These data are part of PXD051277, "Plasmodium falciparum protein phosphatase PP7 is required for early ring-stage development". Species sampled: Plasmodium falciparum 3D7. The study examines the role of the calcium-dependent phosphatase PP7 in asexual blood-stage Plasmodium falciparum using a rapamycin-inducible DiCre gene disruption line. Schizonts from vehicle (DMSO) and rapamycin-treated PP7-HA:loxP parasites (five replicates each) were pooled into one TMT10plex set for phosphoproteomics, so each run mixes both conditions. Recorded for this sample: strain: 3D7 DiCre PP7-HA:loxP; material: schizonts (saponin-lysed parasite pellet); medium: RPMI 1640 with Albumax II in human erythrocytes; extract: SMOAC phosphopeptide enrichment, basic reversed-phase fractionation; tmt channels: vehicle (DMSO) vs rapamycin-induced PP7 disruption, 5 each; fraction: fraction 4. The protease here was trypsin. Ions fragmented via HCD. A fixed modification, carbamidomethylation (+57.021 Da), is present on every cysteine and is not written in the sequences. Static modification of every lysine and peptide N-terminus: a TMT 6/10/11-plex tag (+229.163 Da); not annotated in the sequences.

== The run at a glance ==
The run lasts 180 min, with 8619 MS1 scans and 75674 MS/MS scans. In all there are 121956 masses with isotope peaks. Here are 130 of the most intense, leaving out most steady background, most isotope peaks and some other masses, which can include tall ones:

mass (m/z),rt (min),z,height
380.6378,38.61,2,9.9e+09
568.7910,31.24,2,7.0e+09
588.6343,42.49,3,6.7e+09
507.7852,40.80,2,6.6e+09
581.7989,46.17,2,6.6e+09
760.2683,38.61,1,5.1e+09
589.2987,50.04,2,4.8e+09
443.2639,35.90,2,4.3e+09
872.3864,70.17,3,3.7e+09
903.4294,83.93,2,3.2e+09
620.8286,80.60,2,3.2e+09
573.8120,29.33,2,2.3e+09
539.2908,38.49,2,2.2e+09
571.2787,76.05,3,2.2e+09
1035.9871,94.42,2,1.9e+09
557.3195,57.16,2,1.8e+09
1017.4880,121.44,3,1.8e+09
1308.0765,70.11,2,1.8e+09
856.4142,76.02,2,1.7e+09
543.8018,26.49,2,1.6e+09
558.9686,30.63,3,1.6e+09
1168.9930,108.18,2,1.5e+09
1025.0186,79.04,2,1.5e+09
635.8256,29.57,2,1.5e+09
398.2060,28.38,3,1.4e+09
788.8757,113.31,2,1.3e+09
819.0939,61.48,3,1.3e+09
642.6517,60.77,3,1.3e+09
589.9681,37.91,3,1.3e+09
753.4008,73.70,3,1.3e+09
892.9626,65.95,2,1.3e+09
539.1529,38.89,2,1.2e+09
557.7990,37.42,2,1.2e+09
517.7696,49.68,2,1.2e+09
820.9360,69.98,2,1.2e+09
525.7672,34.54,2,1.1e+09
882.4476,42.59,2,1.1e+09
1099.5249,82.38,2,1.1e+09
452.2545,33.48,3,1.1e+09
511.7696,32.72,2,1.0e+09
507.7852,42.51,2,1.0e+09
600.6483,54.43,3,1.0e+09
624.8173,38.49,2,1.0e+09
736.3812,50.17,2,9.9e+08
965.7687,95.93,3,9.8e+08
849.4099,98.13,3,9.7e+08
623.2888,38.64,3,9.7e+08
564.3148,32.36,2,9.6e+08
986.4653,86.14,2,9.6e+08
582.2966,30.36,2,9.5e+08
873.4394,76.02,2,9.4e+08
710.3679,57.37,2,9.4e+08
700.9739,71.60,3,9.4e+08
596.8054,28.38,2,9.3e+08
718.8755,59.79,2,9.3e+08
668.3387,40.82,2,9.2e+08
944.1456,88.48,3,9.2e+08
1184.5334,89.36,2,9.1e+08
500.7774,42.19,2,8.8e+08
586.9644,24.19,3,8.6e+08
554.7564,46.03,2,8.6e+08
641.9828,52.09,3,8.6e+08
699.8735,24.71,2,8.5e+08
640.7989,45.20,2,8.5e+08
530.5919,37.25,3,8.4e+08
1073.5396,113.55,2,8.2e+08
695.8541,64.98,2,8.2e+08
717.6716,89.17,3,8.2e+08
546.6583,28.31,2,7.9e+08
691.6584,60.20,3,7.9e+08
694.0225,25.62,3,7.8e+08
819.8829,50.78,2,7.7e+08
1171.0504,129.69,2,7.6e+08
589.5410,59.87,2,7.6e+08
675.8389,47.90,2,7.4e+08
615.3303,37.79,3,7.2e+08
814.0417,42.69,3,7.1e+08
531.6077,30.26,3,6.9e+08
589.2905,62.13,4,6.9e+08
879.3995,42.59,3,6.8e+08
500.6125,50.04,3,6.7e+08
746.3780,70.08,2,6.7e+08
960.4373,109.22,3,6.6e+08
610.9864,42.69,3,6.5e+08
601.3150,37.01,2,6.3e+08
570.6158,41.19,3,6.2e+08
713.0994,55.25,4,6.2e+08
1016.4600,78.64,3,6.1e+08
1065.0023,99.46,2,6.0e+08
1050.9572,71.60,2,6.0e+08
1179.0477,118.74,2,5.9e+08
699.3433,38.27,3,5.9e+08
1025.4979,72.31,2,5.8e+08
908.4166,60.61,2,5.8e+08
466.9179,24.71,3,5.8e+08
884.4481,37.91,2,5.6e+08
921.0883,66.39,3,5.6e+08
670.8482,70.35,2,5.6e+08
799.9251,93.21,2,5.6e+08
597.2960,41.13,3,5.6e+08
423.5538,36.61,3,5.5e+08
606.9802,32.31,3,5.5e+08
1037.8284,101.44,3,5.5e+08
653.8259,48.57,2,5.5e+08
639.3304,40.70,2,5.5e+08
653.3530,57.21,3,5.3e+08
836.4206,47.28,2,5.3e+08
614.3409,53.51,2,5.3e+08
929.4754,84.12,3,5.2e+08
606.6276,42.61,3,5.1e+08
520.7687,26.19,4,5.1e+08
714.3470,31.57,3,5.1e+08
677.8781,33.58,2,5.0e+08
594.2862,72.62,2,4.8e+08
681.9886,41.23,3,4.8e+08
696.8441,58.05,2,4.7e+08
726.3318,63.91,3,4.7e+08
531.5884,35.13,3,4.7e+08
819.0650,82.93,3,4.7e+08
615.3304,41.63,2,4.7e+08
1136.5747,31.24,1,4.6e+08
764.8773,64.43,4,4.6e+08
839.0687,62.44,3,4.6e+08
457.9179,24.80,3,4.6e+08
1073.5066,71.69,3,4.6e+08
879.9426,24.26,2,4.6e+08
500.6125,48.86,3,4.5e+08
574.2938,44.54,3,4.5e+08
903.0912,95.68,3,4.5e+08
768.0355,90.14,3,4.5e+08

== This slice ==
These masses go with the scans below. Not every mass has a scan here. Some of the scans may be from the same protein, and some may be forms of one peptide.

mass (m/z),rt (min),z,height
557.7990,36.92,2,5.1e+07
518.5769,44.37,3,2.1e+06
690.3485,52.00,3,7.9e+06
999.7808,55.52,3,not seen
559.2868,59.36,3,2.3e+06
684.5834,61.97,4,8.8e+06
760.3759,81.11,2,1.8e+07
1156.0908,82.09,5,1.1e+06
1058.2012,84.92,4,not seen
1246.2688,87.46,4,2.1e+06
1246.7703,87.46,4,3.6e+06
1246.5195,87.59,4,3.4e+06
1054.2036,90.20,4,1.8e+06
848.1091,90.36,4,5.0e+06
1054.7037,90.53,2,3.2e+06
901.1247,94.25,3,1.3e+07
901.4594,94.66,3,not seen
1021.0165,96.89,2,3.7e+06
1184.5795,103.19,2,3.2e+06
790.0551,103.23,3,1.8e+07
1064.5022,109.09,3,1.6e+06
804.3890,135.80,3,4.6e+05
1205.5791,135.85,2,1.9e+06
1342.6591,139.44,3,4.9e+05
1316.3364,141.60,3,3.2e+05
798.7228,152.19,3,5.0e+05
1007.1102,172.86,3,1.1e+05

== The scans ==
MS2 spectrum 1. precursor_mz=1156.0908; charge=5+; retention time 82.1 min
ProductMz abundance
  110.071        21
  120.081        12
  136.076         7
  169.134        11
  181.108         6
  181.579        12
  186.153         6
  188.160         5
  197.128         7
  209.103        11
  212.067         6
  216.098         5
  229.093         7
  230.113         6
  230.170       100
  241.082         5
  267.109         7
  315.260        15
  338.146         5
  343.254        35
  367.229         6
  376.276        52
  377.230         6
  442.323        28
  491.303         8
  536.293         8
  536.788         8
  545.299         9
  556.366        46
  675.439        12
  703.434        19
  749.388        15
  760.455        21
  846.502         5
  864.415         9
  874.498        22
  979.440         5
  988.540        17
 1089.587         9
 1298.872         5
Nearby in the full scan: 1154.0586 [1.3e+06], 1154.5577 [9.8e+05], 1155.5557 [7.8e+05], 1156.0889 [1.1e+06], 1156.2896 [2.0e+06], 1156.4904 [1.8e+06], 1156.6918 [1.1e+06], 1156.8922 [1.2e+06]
Ion assignments: -
Hits: unidentified

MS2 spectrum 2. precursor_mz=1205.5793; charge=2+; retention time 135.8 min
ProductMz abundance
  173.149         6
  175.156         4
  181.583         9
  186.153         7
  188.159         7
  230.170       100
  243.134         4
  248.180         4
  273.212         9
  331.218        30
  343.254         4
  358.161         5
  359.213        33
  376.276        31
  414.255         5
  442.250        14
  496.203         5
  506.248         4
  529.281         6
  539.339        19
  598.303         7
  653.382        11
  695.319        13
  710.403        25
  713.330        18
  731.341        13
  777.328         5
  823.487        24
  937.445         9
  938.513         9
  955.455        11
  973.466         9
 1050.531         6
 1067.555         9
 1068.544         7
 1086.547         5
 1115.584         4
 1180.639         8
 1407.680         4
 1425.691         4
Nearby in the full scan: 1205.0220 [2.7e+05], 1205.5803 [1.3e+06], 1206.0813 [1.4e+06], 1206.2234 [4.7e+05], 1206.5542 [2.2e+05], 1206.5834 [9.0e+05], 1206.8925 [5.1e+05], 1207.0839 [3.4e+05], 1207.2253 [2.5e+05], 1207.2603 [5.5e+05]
Ion assignments:
y1: 376.276
y2: 539.339
y3: 653.382
y4: 710.403
y5: 823.487
y6: 938.513
y7: 1067.555
y8: 1180.639
b1: 359.213
b2: 506.248
y7-NH3: 1050.531
b2-CH4SO: 442.250
b3-CH4SO: 529.281
b5-H3PO4: 777.328
a1: 331.218
internal IE: 243.134
internal DIE: 358.161
intact tag: 230.170
Hits:
- EM[Oxidation]SS[Phospho]DIEIIEDIGNYK, probability 60%
- EM[Oxidation]S[Phospho]SDIEIIEDIGNYK, probability 35%

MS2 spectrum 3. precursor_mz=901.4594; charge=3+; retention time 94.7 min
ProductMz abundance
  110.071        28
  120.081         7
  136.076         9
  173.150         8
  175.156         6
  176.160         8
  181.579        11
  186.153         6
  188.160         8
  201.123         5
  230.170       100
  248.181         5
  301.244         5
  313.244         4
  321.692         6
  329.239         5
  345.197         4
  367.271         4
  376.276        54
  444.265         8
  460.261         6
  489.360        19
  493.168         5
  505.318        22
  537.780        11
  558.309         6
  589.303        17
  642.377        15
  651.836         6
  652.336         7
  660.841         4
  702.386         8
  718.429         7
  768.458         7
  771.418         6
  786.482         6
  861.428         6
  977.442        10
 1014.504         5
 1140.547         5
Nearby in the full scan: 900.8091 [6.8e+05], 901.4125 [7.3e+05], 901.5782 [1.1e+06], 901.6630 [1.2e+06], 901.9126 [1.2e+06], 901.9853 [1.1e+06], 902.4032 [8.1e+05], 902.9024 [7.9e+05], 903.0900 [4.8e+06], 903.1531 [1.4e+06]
Ion assignments:
y1: 376.276
y2: 489.360
y4: 718.429
b1: 329.239
b2: 444.265
b3: 558.309
b7-H3PO4^2+: 537.780
b9-H3PO4^2+: 651.836
a1: 301.244
imm. Y: 136.076
intact tag: 230.170
b9-H3PO4^2+ 13C: 652.336
Hits:
- VDNYRNT[Phospho]IDNINEINDIK selected as M+1, probability 90%

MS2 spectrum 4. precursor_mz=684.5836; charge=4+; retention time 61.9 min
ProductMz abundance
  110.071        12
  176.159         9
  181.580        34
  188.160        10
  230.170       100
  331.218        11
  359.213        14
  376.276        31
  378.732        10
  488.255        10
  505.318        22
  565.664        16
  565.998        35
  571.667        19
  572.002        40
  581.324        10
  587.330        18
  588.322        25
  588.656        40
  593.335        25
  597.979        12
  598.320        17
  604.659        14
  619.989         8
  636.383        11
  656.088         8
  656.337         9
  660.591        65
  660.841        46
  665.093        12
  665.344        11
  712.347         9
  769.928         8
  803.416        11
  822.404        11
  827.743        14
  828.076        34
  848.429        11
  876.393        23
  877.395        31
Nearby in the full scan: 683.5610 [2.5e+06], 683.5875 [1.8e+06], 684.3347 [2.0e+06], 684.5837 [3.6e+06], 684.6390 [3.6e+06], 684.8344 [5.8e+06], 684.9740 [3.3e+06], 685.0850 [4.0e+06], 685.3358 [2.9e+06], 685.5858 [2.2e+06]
Ion assignments:
y1: 376.276
y2: 505.318
y5: 848.429
b1: 359.213
b2: 488.255
b6-H3PO4: 876.393
a1: 331.218
intact tag: 230.170
Hits:
- EEGS[Phospho]FDLGKRDDNNDEK, probability 90%

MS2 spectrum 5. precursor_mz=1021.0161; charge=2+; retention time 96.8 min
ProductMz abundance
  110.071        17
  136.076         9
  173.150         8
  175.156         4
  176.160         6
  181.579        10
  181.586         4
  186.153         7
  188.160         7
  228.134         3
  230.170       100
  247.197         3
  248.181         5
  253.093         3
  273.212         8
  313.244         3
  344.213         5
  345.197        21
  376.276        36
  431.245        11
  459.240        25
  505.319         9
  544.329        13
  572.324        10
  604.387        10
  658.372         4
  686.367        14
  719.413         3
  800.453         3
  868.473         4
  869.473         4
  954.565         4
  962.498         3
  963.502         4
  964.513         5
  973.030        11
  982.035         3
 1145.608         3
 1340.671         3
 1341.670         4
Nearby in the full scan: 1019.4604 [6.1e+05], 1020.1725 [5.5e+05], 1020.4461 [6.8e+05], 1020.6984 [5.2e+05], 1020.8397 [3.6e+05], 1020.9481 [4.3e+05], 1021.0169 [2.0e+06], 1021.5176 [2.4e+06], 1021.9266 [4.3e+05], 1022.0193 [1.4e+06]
Ion assignments:
y1: 376.276
y2: 505.319
y3: 604.387
y4: 719.413
y6: 962.498
b1: 345.197
b2: 459.240
b3: 572.324
b4: 686.367
b6-H3PO4: 868.473
a2: 431.245
a3: 544.329
a4: 658.372
intact tag: 230.170
b6-H3PO4 13C: 869.473
Hits:
- DNINIS[Phospho]INEDVEK, probability 99%

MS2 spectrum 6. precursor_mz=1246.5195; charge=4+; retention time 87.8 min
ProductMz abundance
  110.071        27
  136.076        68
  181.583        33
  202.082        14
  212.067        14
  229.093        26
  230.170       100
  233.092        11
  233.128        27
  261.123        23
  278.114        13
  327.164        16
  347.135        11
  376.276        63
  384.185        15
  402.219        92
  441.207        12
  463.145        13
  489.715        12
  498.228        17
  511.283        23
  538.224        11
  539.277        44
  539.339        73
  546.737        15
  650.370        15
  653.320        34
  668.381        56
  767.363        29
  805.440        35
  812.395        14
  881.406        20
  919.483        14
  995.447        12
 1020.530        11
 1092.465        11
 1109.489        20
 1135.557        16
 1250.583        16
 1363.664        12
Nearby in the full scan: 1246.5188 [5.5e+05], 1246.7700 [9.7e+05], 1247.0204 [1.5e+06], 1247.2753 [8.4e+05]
Ion assignments:
y1: 376.276
y2: 539.339
y3: 668.381
y4: 805.440
y5: 919.483
y6: 1020.530
y7: 1135.557
y8: 1250.583
y9: 1363.664
y11^2+: 812.395
b2: 402.219
b3: 539.277
b4: 653.320
b4^2+: 327.164
b5: 767.363
b5^2+: 384.185
b6: 881.406
b6^2+: 441.207
b7: 995.447
b7^2+: 498.228
b8: 1109.489
y3-H2O: 650.370
b7-NH3^2+: 489.715
b8-NH3: 1092.465
b8-NH3^2+: 546.737
a3: 511.283
internal NS: 202.082
internal NN: 229.093
internal PY-CO: 233.128
internal PY: 261.123
internal NY: 278.114
imm. H: 110.071
imm. Y: 136.076
intact tag: 230.170
Hits:
- GDHNNNNNYNNS[Phospho]YDNNNYSDDIYNSNPYLDDTNHEYK selected as M+1, probability 25%
- GDHNNNNNYNNSYDNNNYS[Phospho]DDIYNSNPYLDDTNHEYK selected as M+1, probability 20%
- GDHNNNNNYNNSYDNNNYSDDIYNS[Phospho]NPYLDDTNHEYK selected as M+1, probability 20%
- GDHNNNNNYNNSY[Phospho]DNNNYSDDIYNSNPYLDDTNHEYK selected as M+1, probability 5%
- anything else, probability 30%

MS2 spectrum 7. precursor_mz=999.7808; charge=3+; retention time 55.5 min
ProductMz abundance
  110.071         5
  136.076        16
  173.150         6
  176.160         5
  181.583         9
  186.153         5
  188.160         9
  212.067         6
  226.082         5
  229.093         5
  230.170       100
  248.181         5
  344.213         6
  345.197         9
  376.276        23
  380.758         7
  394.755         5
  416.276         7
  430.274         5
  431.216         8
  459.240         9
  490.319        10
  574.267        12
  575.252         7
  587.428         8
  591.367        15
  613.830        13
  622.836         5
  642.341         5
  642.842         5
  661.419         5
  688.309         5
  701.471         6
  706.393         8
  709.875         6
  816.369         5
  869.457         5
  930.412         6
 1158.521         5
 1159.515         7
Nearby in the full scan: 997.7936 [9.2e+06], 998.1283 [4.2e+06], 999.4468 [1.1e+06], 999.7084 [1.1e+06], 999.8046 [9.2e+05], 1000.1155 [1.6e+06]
Ion assignments:
y1: 376.276
y2: 490.319
y3: 591.367
y4: 706.393
y5: 869.457
b1: 587.428
b2: 701.471
b3^2+: 394.755
b4^2+: 430.274
b8-H3PO4^2+: 622.836
imm. Y: 136.076
intact tag: 230.170
Hits:
- KNSASS[Phospho]NDGY[Phospho]NEQNYDTNK selected as M+1, probability 55%
- KNSAS[Phospho]SNDGY[Phospho]NEQNYDTNK selected as M+1, probability 35%

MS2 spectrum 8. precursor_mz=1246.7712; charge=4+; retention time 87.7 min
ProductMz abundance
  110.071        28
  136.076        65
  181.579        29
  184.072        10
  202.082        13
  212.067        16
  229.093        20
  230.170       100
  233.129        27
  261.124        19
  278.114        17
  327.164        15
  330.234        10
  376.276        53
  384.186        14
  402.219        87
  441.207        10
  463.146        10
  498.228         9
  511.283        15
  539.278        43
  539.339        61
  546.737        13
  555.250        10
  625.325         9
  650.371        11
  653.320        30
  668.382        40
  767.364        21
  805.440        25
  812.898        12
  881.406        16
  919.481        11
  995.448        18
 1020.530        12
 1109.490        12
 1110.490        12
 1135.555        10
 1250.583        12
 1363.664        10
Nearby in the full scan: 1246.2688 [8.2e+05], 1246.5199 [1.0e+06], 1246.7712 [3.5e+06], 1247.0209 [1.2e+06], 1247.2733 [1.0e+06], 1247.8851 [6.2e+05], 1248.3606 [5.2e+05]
Ion assignments:
y1: 376.276
y2: 539.339
y3: 668.382
y4: 805.440
y5: 919.481
y6: 1020.530
y7: 1135.555
y8: 1250.583
y9: 1363.664
b2: 402.219
b3: 539.278
b4: 653.320
b4^2+: 327.164
b5: 767.364
b5^2+: 384.186
b6: 881.406
b6^2+: 441.207
b7: 995.448
b7^2+: 498.228
b8: 1109.490
b8^2+: 555.250
y3-H2O: 650.371
b8-NH3^2+: 546.737
a3: 511.283
a4: 625.325
internal NS-H2O: 184.072
internal NS: 202.082
internal NN: 229.093
internal PY-CO: 233.129
internal PY: 261.124
internal NY: 278.114
imm. H: 110.071
imm. Y: 136.076
intact tag: 230.170
b8 13C: 1110.490
Hits:
- GDHNNNNNYNNSYDNNNYSDDIYNS[Phospho]NPYLDDTNHEYK selected as M+2, probability 20%
- GDHNNNNNYNNS[Phospho]YDNNNYSDDIYNSNPYLDDTNHEYK selected as M+2, probability 20%
- GDHNNNNNYNNSYDNNNYS[Phospho]DDIYNSNPYLDDTNHEYK selected as M+2, probability 20%
- GDHNNNNNYNNSY[Phospho]DNNNYSDDIYNSNPYLDDTNHEYK selected as M+2, probability 5%
- anything else, probability 35%

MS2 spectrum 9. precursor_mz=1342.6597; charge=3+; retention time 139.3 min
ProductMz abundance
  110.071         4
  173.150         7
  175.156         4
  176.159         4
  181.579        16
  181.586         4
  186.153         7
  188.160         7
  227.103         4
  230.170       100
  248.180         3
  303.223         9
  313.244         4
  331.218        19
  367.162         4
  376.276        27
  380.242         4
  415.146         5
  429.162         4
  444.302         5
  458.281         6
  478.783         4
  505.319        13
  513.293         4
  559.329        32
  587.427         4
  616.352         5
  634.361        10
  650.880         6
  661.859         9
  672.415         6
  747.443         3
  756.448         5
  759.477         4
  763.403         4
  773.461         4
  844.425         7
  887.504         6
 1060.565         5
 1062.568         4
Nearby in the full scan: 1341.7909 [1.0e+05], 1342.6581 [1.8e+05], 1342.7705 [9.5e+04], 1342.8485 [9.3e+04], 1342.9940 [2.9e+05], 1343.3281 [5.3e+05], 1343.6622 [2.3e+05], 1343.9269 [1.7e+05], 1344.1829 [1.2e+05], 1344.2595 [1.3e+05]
Ion assignments:
y1: 376.276
y2: 505.319
y3: 634.361
y4: 747.443
b1: 331.218
b2: 444.302
b3: 559.329
b4: 672.415
b5: 773.461
b6: 887.504
y3-H2O: 616.352
a1: 303.223
intact tag: 230.170
Hits:
- TIDITNLSGTKEEEEIIDS[Phospho]LS[Phospho]ENEIEEK, probability 25%
- TIDITNLS[Phospho]GTKEEEEIIDSLS[Phospho]ENEIEEK, probability 20%
- TIDITNLS[Phospho]GTKEEEEIIDS[Phospho]LSENEIEEK, probability 20%
- TIDITNLS[Phospho]GT[Phospho]KEEEEIIDSLSENEIEEK, probability 10%
- anything else, probability 25%

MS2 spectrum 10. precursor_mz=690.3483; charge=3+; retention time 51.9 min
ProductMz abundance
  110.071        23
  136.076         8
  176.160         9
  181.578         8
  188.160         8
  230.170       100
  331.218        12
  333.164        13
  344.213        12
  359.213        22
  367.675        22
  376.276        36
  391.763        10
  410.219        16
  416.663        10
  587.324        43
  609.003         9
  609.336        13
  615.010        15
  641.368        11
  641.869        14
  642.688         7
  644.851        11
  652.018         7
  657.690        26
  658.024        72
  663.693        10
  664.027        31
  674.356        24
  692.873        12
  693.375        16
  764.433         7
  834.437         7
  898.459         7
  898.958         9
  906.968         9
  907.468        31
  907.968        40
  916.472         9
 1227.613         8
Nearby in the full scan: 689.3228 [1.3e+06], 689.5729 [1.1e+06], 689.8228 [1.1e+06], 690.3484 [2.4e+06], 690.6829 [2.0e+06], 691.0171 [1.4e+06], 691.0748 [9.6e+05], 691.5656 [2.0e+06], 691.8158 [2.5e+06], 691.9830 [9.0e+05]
Ion assignments:
b1: 359.213
b3: 587.324
b4: 674.356
y10-H3PO4^2+: 692.873
a1: 331.218
precursor-H3PO4^3+: 657.690
intact tag: 230.170
y10-H3PO4^2+ 13C: 693.375
Hits:
- EIDSINEKRPS[Phospho]NE, probability 90%

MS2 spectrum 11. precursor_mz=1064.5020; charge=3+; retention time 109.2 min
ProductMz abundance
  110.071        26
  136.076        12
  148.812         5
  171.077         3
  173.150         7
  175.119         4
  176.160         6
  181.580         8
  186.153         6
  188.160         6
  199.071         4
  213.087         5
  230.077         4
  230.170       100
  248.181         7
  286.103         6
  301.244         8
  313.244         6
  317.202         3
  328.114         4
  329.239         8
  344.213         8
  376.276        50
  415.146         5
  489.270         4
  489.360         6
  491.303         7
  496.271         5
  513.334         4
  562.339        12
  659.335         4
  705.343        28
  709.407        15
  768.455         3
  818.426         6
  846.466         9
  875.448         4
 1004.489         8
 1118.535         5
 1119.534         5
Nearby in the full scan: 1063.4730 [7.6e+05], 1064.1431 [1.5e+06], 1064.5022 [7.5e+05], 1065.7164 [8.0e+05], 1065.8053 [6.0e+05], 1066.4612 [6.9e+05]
Ion assignments:
y1: 376.276
y2: 491.303
y3: 562.339
y4: 709.407
y5: 846.466
b1: 329.239
b2: 489.270
b4: 705.343
b5: 818.426
b6: 875.448
b7: 1004.489
b8: 1118.535
a1: 301.244
imm. H: 110.071
intact tag: 230.170
b8 13C: 1119.534
Hits:
- VCTDIGENIS[Phospho]DTELNNM[Oxidation]IHFADK selected as M+1, probability 60%
- VCTDIGENISDT[Phospho]ELNNM[Oxidation]IHFADK selected as M+1, probability 35%

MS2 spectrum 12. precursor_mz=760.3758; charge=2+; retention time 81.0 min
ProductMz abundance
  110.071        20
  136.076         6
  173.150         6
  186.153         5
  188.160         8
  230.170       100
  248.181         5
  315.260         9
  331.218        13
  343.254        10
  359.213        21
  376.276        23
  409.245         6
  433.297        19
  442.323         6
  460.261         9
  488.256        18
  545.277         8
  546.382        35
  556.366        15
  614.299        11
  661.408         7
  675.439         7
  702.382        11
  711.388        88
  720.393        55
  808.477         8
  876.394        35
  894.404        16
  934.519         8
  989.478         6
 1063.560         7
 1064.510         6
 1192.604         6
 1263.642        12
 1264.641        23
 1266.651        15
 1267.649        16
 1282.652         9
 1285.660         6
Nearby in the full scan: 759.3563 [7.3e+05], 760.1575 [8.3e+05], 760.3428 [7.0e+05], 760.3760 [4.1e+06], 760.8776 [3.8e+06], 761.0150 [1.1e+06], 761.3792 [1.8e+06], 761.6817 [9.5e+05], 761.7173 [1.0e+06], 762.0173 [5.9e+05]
Compared with scan 4, this peptide measures about 1215.57 Da lighter. Shared peaks include scan 4's b1, b2 and y1.
Ion assignments:
y1: 376.276
y2: 433.297
y3: 546.382
y4: 661.408
y5: 808.477
b1: 359.213
b2: 488.256
b3: 545.277
y7-H3PO4: 934.519
y8-H3PO4: 1063.560
b4-H3PO4: 614.299
b6-H3PO4: 876.394
b7-H3PO4: 989.478
a1: 331.218
a2: 460.261
precursor-H3PO4^2+: 711.388
intact tag: 230.170
Hits:
- EEGS[Phospho]FDLGK, probability 99%

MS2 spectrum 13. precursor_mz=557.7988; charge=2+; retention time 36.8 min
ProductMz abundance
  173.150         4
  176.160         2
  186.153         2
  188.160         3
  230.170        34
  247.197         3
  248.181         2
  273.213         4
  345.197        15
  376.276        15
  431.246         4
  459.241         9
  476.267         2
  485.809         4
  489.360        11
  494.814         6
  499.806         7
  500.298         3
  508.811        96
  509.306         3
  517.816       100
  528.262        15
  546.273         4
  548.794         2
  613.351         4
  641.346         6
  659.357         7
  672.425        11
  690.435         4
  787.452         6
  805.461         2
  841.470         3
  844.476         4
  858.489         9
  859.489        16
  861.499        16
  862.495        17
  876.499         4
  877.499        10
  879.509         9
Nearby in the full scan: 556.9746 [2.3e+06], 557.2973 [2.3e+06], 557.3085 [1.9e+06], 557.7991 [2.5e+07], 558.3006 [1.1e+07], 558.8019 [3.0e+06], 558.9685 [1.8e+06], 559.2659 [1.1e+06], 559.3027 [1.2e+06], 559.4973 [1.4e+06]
Ion assignments: -
Hits: none found

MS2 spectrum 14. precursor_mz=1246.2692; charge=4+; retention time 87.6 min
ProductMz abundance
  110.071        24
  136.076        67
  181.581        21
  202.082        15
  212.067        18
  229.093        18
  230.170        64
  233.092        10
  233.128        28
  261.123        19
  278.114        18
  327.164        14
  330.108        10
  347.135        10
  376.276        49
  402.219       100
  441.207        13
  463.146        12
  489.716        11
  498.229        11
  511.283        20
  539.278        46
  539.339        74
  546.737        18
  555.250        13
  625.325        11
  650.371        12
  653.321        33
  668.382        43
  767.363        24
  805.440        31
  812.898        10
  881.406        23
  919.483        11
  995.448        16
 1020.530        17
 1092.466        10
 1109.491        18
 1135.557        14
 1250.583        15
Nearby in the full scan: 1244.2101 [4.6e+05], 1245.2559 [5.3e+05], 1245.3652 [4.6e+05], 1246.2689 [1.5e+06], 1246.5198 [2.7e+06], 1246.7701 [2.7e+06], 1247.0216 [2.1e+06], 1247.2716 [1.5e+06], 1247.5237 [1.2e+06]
Ion assignments:
y1: 376.276
y2: 539.339
y3: 668.382
y4: 805.440
y5: 919.483
y6: 1020.530
y7: 1135.557
y8: 1250.583
b2: 402.219
b3: 539.278
b4: 653.321
b4^2+: 327.164
b5: 767.363
b6: 881.406
b6^2+: 441.207
b7: 995.448
b7^2+: 498.229
b8: 1109.491
b8^2+: 555.250
y3-H2O: 650.371
b7-NH3^2+: 489.716
b8-NH3: 1092.466
b8-NH3^2+: 546.737
a3: 511.283
a4: 625.325
internal NS: 202.082
internal NN: 229.093
internal PY-CO: 233.128
internal PY: 261.123
internal NY: 278.114
imm. H: 110.071
imm. Y: 136.076
intact tag: 230.170
Hits:
- GDHNNNNNYNNSYDNNNYSDDIYNS[Phospho]NPYLDDTNHEYK, probability 20%
- GDHNNNNNYNNS[Phospho]YDNNNYSDDIYNSNPYLDDTNHEYK, probability 20%
- GDHNNNNNYNNSYDNNNYS[Phospho]DDIYNSNPYLDDTNHEYK, probability 20%
- GDHNNNNNYNNSY[Phospho]DNNNYSDDIYNSNPYLDDTNHEYK, probability 10%
- anything else, probability 30%

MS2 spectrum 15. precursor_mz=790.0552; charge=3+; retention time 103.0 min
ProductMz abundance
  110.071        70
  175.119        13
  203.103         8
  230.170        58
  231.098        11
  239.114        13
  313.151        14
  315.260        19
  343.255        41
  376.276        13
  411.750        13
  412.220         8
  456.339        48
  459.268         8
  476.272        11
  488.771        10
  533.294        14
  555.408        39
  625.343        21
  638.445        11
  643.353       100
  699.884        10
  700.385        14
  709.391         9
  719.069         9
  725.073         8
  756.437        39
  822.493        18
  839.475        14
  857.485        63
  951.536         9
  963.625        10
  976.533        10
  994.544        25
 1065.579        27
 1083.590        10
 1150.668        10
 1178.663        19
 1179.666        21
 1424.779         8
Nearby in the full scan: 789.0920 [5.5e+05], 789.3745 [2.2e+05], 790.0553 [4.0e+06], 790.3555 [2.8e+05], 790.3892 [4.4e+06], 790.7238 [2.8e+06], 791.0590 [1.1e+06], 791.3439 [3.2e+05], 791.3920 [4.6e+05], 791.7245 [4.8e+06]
Ion assignments:
y1: 175.119
y5: 459.268
y7: 643.353
y8: 756.437
y9: 857.485
y10: 994.544
b1: 343.255
b2: 456.339
b3: 555.408
y7-H2O: 625.343
y9-H2O: 839.475
y10-H2O: 976.533
y10-H2O^2+: 488.771
b4-H3PO4: 638.445
a1: 315.260
internal HT: 239.114
internal PSGA: 313.151
internal PSGAV: 412.220
imm. H: 110.071
intact tag: 230.170
Hits:
- IIVT[Phospho]S[Phospho]DENLHTLPSGAVGR, probability 60%
- IIVTS[Phospho]DENLHT[Phospho]LPSGAVGR, probability 25%
- IIVT[Phospho]SDENLHT[Phospho]LPSGAVGR, probability 15%

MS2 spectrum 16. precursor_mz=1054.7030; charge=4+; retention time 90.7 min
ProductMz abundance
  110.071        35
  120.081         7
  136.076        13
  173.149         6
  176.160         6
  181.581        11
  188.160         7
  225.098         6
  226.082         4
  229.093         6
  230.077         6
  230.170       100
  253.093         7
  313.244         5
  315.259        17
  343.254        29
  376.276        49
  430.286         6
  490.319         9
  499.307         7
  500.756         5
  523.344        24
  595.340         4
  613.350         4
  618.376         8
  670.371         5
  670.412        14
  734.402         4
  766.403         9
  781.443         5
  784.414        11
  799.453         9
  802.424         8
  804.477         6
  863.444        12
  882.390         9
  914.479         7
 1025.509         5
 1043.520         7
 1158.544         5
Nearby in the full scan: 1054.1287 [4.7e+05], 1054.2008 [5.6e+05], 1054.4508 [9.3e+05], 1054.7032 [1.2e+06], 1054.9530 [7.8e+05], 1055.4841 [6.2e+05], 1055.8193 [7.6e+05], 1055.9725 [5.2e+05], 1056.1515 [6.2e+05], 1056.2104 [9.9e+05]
Ion assignments:
y1: 376.276
y2: 523.344
y3: 670.412
y4: 799.453
y5: 914.479
y6: 1043.520
y7: 1158.544
b1: 343.254
b2: 430.286
b6: 882.390
y4-H2O: 781.443
y6-H2O: 1025.509
b3-H3PO4: 499.307
b4-H3PO4: 613.350
b5-H3PO4: 670.371
b6-H3PO4: 784.414
a1: 315.259
internal HS: 225.098
internal NN: 229.093
internal DN: 230.077
internal DH: 253.093
imm. H: 110.071
imm. F: 120.081
imm. Y: 136.076
intact tag: 230.170
Hits:
- ISS[Phospho]NGNMQDNNQLYDHSEGHNNYNDEDEFFK selected as M+2, probability 70%
- anything else, probability 30%

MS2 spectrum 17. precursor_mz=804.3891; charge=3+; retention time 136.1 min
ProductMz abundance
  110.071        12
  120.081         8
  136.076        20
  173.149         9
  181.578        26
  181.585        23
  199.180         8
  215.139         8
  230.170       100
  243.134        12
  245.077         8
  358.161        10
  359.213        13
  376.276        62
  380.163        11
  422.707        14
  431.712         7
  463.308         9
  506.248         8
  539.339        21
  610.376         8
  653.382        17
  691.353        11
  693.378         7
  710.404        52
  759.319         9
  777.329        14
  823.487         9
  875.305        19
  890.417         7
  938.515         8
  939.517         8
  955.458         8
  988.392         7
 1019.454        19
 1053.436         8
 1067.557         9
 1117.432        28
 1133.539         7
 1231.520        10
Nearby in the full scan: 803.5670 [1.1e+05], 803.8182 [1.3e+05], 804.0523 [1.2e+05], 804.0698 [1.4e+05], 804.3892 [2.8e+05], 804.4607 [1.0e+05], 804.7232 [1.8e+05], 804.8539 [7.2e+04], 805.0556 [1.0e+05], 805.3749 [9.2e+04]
Ion assignments:
y1: 376.276
y2: 539.339
y3: 653.382
y4: 710.404
y5: 823.487
y6: 938.515
y7: 1067.557
b1: 359.213
b2: 506.248
b5: 875.305
b6: 988.392
b7: 1117.432
y4-NH3: 693.378
b5-H3PO4: 777.329
b6-H3PO4: 890.417
b7-H3PO4: 1019.454
b7-CH4SO: 1053.436
internal IE-CO: 215.139
internal IE: 243.134
internal ED: 245.077
internal DIE: 358.161
imm. Y: 136.076
intact tag: 230.170
y6 13C: 939.517
Hits:
- EM[Oxidation]S[Phospho]SDIEIIEDIGNYK selected as M+1, probability 60%
- EM[Oxidation]SS[Phospho]DIEIIEDIGNYK selected as M+1, probability 40%

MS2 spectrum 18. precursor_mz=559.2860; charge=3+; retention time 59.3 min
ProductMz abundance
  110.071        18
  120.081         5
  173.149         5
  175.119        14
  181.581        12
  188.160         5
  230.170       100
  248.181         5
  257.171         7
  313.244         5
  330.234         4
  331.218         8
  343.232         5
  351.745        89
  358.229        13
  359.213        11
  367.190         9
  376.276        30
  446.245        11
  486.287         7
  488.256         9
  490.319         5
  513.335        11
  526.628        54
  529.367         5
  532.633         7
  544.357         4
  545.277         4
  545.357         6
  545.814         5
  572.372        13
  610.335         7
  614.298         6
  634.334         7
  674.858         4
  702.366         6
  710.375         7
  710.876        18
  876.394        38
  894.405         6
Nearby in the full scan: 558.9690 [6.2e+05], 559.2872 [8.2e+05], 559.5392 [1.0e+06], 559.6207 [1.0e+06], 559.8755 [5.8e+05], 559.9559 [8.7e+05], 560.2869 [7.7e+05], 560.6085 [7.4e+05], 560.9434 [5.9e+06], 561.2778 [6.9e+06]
Relative to scan 12, the neutral mass is about 156.10 Da heavier. The peaks in common include that scan's b1, b2 and b3.
Ion assignments:
y1: 175.119
y4^2+: 351.745
b1: 359.213
b2: 488.256
b3: 545.277
y3-NH3: 572.372
y4-NH3^2+: 343.232
y8-H3PO4^2+: 545.814
y9-H3PO4^2+: 610.335
b4-H3PO4: 614.298
b6-H3PO4: 876.394
a1: 331.218
precursor-H3PO4^3+: 526.628
imm. F: 120.081
intact tag: 230.170
Hits:
- EEGS[Phospho]FDLGKR, probability 99%

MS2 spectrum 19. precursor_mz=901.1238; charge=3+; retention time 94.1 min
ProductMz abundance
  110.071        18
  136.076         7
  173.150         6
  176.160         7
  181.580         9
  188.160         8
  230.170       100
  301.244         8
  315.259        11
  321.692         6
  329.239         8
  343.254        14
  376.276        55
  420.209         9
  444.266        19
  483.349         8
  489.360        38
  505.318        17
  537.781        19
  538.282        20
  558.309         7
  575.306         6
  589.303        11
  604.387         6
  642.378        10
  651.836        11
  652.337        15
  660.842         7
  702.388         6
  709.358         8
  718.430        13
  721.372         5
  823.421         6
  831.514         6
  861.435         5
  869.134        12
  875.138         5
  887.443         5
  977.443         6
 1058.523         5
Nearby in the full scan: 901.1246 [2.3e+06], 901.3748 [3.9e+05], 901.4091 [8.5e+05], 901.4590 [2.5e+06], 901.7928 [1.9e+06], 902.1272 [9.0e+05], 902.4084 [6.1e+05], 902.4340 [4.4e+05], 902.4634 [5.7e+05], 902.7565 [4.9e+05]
Ion assignments:
y1: 376.276
y2: 489.360
y3: 604.387
y4: 718.430
y5: 831.514
b1: 329.239
b2: 444.266
b3: 558.309
b4: 721.372
b7-H3PO4^2+: 537.781
b9-H3PO4^2+: 651.836
a1: 301.244
imm. Y: 136.076
intact tag: 230.170
b7-H3PO4^2+ 13C: 538.282
b9-H3PO4^2+ 13C: 652.337
Hits:
- VDNYRNT[Phospho]IDNINEINDIK, probability 99%

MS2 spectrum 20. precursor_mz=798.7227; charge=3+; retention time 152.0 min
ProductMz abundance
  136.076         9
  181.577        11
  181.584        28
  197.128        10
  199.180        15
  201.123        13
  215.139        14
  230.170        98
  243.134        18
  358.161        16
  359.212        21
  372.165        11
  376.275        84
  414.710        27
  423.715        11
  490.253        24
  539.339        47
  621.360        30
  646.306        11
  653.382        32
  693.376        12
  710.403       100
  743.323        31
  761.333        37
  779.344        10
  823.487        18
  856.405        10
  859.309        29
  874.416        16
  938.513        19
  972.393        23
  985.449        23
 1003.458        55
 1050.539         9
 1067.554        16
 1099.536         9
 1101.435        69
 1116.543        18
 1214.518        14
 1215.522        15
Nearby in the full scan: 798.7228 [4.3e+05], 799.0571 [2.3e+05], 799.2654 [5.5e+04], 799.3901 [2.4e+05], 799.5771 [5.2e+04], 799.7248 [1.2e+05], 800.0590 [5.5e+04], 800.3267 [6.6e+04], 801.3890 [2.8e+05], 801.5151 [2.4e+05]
Ion assignments:
y1: 376.275
y2: 539.339
y3: 653.382
y4: 710.403
y5: 823.487
y6: 938.513
y7: 1067.554
b1: 359.212
b2: 490.253
b5: 859.309
b6: 972.393
b7: 1101.435
b8: 1214.518
y4-NH3: 693.376
y7-NH3: 1050.539
b4-H3PO4: 646.306
b5-H3PO4: 761.333
b6-H3PO4: 874.416
b7-H3PO4: 1003.458
b8-H3PO4: 1116.543
internal IE-CO: 215.139
internal IE: 243.134
internal DIE: 358.161
imm. Y: 136.076
intact tag: 230.170
b8 13C: 1215.522
Hits:
- EMS[Phospho]SDIEIIEDIGNYK, probability 55%
- EMSS[Phospho]DIEIIEDIGNYK, probability 40%

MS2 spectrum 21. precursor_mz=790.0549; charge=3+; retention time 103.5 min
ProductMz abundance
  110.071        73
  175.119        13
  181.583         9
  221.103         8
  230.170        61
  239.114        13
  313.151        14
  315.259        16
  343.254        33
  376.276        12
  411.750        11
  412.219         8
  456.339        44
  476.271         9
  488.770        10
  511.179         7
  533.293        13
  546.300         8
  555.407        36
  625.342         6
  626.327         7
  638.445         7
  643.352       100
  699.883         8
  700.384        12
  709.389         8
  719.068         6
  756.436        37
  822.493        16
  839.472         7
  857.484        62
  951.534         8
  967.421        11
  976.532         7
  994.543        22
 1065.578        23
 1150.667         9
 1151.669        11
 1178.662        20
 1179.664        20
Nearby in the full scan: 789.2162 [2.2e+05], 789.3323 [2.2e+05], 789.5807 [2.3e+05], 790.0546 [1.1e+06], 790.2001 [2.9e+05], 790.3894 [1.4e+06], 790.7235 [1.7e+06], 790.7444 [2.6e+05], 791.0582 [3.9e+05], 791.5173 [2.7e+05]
Ion assignments:
y1: 175.119
y6: 546.300
y7: 643.352
y8: 756.436
y9: 857.484
y10: 994.543
b1: 343.254
b2: 456.339
b3: 555.407
y7-H2O: 625.342
y7-NH3: 626.327
y9-H2O: 839.472
y10-H2O: 976.532
y10-H2O^2+: 488.770
b4-H3PO4: 638.445
a1: 315.259
internal HT-H2O: 221.103
internal HT: 239.114
internal PSGA: 313.151
internal PSGAV: 412.219
imm. H: 110.071
intact tag: 230.170
Hits:
- IIVT[Phospho]S[Phospho]DENLHTLPSGAVGR, probability 98%

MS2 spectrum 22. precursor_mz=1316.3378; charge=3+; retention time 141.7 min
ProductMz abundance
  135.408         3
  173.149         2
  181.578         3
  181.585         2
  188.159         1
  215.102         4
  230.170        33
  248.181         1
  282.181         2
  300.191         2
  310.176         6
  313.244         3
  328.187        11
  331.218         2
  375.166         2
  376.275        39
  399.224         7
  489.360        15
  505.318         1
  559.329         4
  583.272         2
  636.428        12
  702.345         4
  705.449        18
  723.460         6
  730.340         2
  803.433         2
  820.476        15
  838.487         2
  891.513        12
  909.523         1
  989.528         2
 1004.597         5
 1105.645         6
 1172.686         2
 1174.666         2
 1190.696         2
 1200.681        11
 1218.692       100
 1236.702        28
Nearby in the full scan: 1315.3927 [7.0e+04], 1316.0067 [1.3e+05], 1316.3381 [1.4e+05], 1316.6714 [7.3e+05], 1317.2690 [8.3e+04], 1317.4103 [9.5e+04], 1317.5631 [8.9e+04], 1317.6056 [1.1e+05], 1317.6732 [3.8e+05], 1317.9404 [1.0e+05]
Ion assignments:
y1: 376.275
y2: 505.318
b1: 331.218
b3: 559.329
intact tag: 230.170
Hits:
- TIDITNLSGTKEEEEIIDSLS[Phospho]ENEIEEK selected as M+1, probability 20%
- TIDITNLSGTKEEEEIIDS[Phospho]LSENEIEEK selected as M+1, probability 15%
- TIDIT[Phospho]NLSGTKEEEEIIDSLSENEIEEK selected as M+1, probability 15%
- TIDITNLS[Phospho]GTKEEEEIIDSLSENEIEEK selected as M+1, probability 10%
- anything else, probability 40%

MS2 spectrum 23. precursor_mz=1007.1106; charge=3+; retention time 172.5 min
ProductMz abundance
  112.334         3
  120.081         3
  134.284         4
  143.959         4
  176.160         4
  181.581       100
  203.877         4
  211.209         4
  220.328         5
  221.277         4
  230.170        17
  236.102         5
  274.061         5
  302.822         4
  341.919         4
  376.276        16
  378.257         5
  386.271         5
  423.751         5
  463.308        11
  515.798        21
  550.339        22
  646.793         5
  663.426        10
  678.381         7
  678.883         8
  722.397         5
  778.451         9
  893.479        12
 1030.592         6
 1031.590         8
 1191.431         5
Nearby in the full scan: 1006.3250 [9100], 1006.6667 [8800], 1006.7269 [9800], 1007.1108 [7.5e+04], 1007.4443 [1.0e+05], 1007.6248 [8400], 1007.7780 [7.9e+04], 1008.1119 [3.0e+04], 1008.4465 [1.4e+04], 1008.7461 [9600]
Ion assignments:
y1: 376.276
y2: 463.308
y3: 550.339
y4: 663.426
y5: 778.451
y6: 893.479
b1: 386.271
b7-H3PO4: 1030.592
b7-H3PO4^2+: 515.798
imm. F: 120.081
intact tag: 230.170
Hits:
- RISIFS[Phospho]DLET[Phospho]S[Phospho]T[Phospho]NIDDISSK, probability 45%
- RIS[Phospho]IFSDLET[Phospho]S[Phospho]T[Phospho]NIDDISSK, probability 35%
- anything else, probability 20%

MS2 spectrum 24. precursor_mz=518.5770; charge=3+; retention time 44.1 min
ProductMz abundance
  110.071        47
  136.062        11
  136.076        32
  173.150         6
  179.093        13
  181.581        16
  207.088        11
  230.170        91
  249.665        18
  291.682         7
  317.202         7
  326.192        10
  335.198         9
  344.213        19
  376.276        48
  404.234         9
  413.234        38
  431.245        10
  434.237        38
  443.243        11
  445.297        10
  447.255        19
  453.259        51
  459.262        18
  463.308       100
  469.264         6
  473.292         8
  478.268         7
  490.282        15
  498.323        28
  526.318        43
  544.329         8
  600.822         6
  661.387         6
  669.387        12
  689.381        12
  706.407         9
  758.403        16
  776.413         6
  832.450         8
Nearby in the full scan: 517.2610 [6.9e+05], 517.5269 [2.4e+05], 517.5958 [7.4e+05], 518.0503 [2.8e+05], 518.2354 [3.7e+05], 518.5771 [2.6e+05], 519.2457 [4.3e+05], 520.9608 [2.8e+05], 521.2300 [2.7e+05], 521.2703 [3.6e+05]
Ion assignments:
y1: 376.276
y2: 463.308
b1: 344.213
y2-H2O: 445.297
y3-H2O^2+: 291.682
y4-H3PO4: 669.387
y4-H3PO4^2+: 335.198
y5-H3PO4: 832.450
b2-H3PO4: 413.234
b3-H3PO4: 526.318
b4-H3PO4: 689.381
imm. H: 110.071
imm. Y: 136.076
intact tag: 230.170
Hits:
- NS[Phospho]IYS[Phospho]HSK, probability 85%
- NS[Phospho]IYSHS[Phospho]K, probability 10%

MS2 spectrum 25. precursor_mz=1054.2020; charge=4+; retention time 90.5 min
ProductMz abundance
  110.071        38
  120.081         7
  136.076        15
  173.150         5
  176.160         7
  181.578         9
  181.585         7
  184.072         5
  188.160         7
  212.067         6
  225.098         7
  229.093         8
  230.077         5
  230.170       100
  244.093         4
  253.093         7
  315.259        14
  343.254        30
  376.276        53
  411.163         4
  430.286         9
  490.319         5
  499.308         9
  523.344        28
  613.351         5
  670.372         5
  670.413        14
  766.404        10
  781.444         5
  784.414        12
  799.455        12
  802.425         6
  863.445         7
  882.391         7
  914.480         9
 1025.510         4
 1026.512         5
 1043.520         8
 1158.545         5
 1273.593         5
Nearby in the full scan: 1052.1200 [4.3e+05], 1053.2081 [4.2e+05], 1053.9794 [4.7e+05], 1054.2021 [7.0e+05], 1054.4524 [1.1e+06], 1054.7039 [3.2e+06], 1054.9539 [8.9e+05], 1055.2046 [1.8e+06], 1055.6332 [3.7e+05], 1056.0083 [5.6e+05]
Ion assignments:
y1: 376.276
y2: 523.344
y3: 670.413
y4: 799.455
y5: 914.480
y6: 1043.520
y7: 1158.545
b1: 343.254
b2: 430.286
b6: 882.391
y4-H2O: 781.444
y6-H2O: 1025.510
b3-H3PO4: 499.308
b4-H3PO4: 613.351
b5-H3PO4: 670.372
b6-H3PO4: 784.414
a1: 315.259
internal HS: 225.098
internal NN: 229.093
internal DN: 230.077
internal QD: 244.093
internal DH: 253.093
internal HSEG: 411.163
imm. H: 110.071
imm. F: 120.081
imm. Y: 136.076
intact tag: 230.170
y6-H2O 13C: 1026.512
Hits:
- ISS[Phospho]NGNMQDNNQLYDHSEGHNNYNDEDEFFK, probability 85%
- anything else, probability 15%

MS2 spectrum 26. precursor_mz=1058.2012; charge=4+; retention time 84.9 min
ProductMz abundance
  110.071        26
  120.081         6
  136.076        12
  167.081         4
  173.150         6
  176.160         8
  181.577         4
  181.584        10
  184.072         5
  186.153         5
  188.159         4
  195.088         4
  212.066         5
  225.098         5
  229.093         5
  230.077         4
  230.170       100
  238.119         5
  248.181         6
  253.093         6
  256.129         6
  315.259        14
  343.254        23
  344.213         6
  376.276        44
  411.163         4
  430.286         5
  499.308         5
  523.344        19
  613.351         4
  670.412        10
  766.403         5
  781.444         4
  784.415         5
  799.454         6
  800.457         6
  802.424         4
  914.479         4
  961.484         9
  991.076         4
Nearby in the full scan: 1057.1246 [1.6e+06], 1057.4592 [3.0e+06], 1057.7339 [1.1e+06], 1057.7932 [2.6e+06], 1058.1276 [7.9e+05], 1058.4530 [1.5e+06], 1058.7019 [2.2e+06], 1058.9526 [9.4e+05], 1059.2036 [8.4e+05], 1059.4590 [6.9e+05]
Compared with scan 25, the neutral mass is about 16.00 Da heavier. The peaks in common include scan 25's b1, b2, y1, y2, y3, y4 and y5.
Ion assignments:
y1: 376.276
y2: 523.344
y3: 670.412
y4: 799.454
y5: 914.479
b1: 343.254
b2: 430.286
y4-H2O: 781.444
b3-H3PO4: 499.308
b4-H3PO4: 613.351
b6-H3PO4: 784.415
a1: 315.259
internal GH: 195.088
internal HS: 225.098
internal NN: 229.093
internal DN: 230.077
internal DH: 253.093
internal HSEG: 411.163
imm. H: 110.071
imm. F: 120.081
imm. Y: 136.076
intact tag: 230.170
y4 13C: 800.457
Hits:
- ISS[Phospho]NGNM[Oxidation]QDNNQLYDHSEGHNNYNDEDEFFK, probability 60%
- ISSNGNM[Oxidation]QDNNQLYDHS[Phospho]EGHNNYNDEDEFFK, probability 15%
- ISSNGNM[Oxidation]QDNNQLYDHSEGHNNY[Phospho]NDEDEFFK, probability 5%
- ISSNGNM[Oxidation]QDNNQLY[Phospho]DHSEGHNNYNDEDEFFK, probability 5%
- anything else, probability 15%

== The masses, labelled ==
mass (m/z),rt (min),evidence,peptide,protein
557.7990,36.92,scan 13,unlabelled,-
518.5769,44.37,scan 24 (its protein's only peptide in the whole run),NS[Phospho]IYS[Phospho]HSK (site uncertain),"AP-2 complex subunit alpha, putative (C6KT12) (rests on one peptide)"
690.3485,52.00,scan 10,EIDSINEKRPS[Phospho]NE,Serine/threonine-protein phosphatase (Q8IAM8)
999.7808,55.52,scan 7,KNSASS[Phospho]NDGY[Phospho]NEQNYDTNK selected as M+1 (site uncertain),"DNA repair protein RAD5, putative (Q8IDQ5)"
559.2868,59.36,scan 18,EEGS[Phospho]FDLGKR,"Cullin-like protein, putative (C6KTD3)"
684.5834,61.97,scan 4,EEGS[Phospho]FDLGKRDDNNDEK,"Cullin-like protein, putative (C6KTD3)"
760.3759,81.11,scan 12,EEGS[Phospho]FDLGK,"Cullin-like protein, putative (C6KTD3)"
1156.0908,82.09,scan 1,unlabelled,-
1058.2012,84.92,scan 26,ISS[Phospho]NGNM[Oxidation]QDNNQLYDHSEGHNNYNDEDEFFK (site uncertain),Serine/threonine-protein phosphatase (Q8IAM8)
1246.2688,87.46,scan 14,GDHNNNNNYNNSYDNNNYSDDIYNS[Phospho]NPYLDDTNHEYK (only a guess),"Cullin-like protein, putative (C6KTD3), if the peptide is right"
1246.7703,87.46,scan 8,GDHNNNNNYNNSYDNNNYSDDIYNS[Phospho]NPYLDDTNHEYK selected as M+2 (only a guess),"Cullin-like protein, putative (C6KTD3), if the peptide is right"
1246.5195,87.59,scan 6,GDHNNNNNYNNS[Phospho]YDNNNYSDDIYNSNPYLDDTNHEYK selected as M+1 (only a guess),"Cullin-like protein, putative (C6KTD3), if the peptide is right"
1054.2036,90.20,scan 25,ISS[Phospho]NGNMQDNNQLYDHSEGHNNYNDEDEFFK,Serine/threonine-protein phosphatase (Q8IAM8)
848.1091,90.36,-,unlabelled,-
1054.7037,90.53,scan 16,ISS[Phospho]NGNMQDNNQLYDHSEGHNNYNDEDEFFK selected as M+2 (uncertain),"Serine/threonine-protein phosphatase (Q8IAM8), if the peptide is right"
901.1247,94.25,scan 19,VDNYRNT[Phospho]IDNINEINDIK,Rhomboid-like protease (Q8I433)
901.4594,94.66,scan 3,VDNYRNT[Phospho]IDNINEINDIK selected as M+1,Rhomboid-like protease (Q8I433)
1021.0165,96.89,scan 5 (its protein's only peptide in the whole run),DNINIS[Phospho]INEDVEK,Centrin-4 (Q8I714) (rests on one peptide)
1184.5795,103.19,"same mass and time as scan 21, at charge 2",IIVT[Phospho]S[Phospho]DENLHTLPSGAVGR,Rhomboid-like protease (Q8I433)
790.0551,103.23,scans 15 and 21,IIVT[Phospho]S[Phospho]DENLHTLPSGAVGR,Rhomboid-like protease (Q8I433)
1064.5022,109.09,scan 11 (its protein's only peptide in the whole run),VCTDIGENIS[Phospho]DTELNNM[Oxidation]IHFADK selected as M+1 (site uncertain),Centrin-4 (Q8I714) (rests on one peptide)
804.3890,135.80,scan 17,EM[Oxidation]S[Phospho]SDIEIIEDIGNYK selected as M+1 (site uncertain),"DNA repair protein RAD5, putative (Q8IDQ5)"
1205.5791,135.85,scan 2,EM[Oxidation]SS[Phospho]DIEIIEDIGNYK (site uncertain),"DNA repair protein RAD5, putative (Q8IDQ5)"
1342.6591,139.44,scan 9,TIDITNLSGTKEEEEIIDS[Phospho]LS[Phospho]ENEIEEK (only a guess),"DNA repair protein RAD5, putative (Q8IDQ5), if the peptide is right"
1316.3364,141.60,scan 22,TIDITNLSGTKEEEEIIDSLS[Phospho]ENEIEEK selected as M+1 (only a guess),"DNA repair protein RAD5, putative (Q8IDQ5), if the peptide is right"
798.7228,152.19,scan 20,EMS[Phospho]SDIEIIEDIGNYK (site uncertain),"DNA repair protein RAD5, putative (Q8IDQ5)"
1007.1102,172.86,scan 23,RISIFS[Phospho]DLET[Phospho]S[Phospho]T[Phospho]NIDDISSK (site uncertain),Rhomboid-like protease (Q8I433)

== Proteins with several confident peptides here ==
- Scans 2, 7, 17 and 20: 2 peptides of DNA repair protein RAD5, putative (PF3D7_1343400, Q8IDQ5). These scans cover residues 66-81 and 196-214 of its 1452 residues. Scans 9 and 22 may belong here too.
- Scans 3, 15, 19, 21 and 23: 3 peptides of Rhomboid-like protease (PF3D7_0506900, Q8I433). These scans cover residues 217-236 and 260-296 of its 759 residues.
- Scans 4, 12 and 18: 3 peptides of Cullin-like protein, putative (PF3D7_0629800, C6KTD3). These scans cover residues 858-874 of its 1129 residues. Scans 6, 8 and 14 may belong here too.
- Scans 5 and 11: 2 peptides of Centrin-4 (PF3D7_1105500, Q8I714). These scans cover residues 8-20 and 118-140 of its 171 residues.
- Scans 10, 25 and 26: 2 peptides of Serine/threonine-protein phosphatase (PF3D7_0802800, Q8IAM8). These scans cover residues 457-487 and 592-604 of its 604 residues. Scan 16 may belong here too.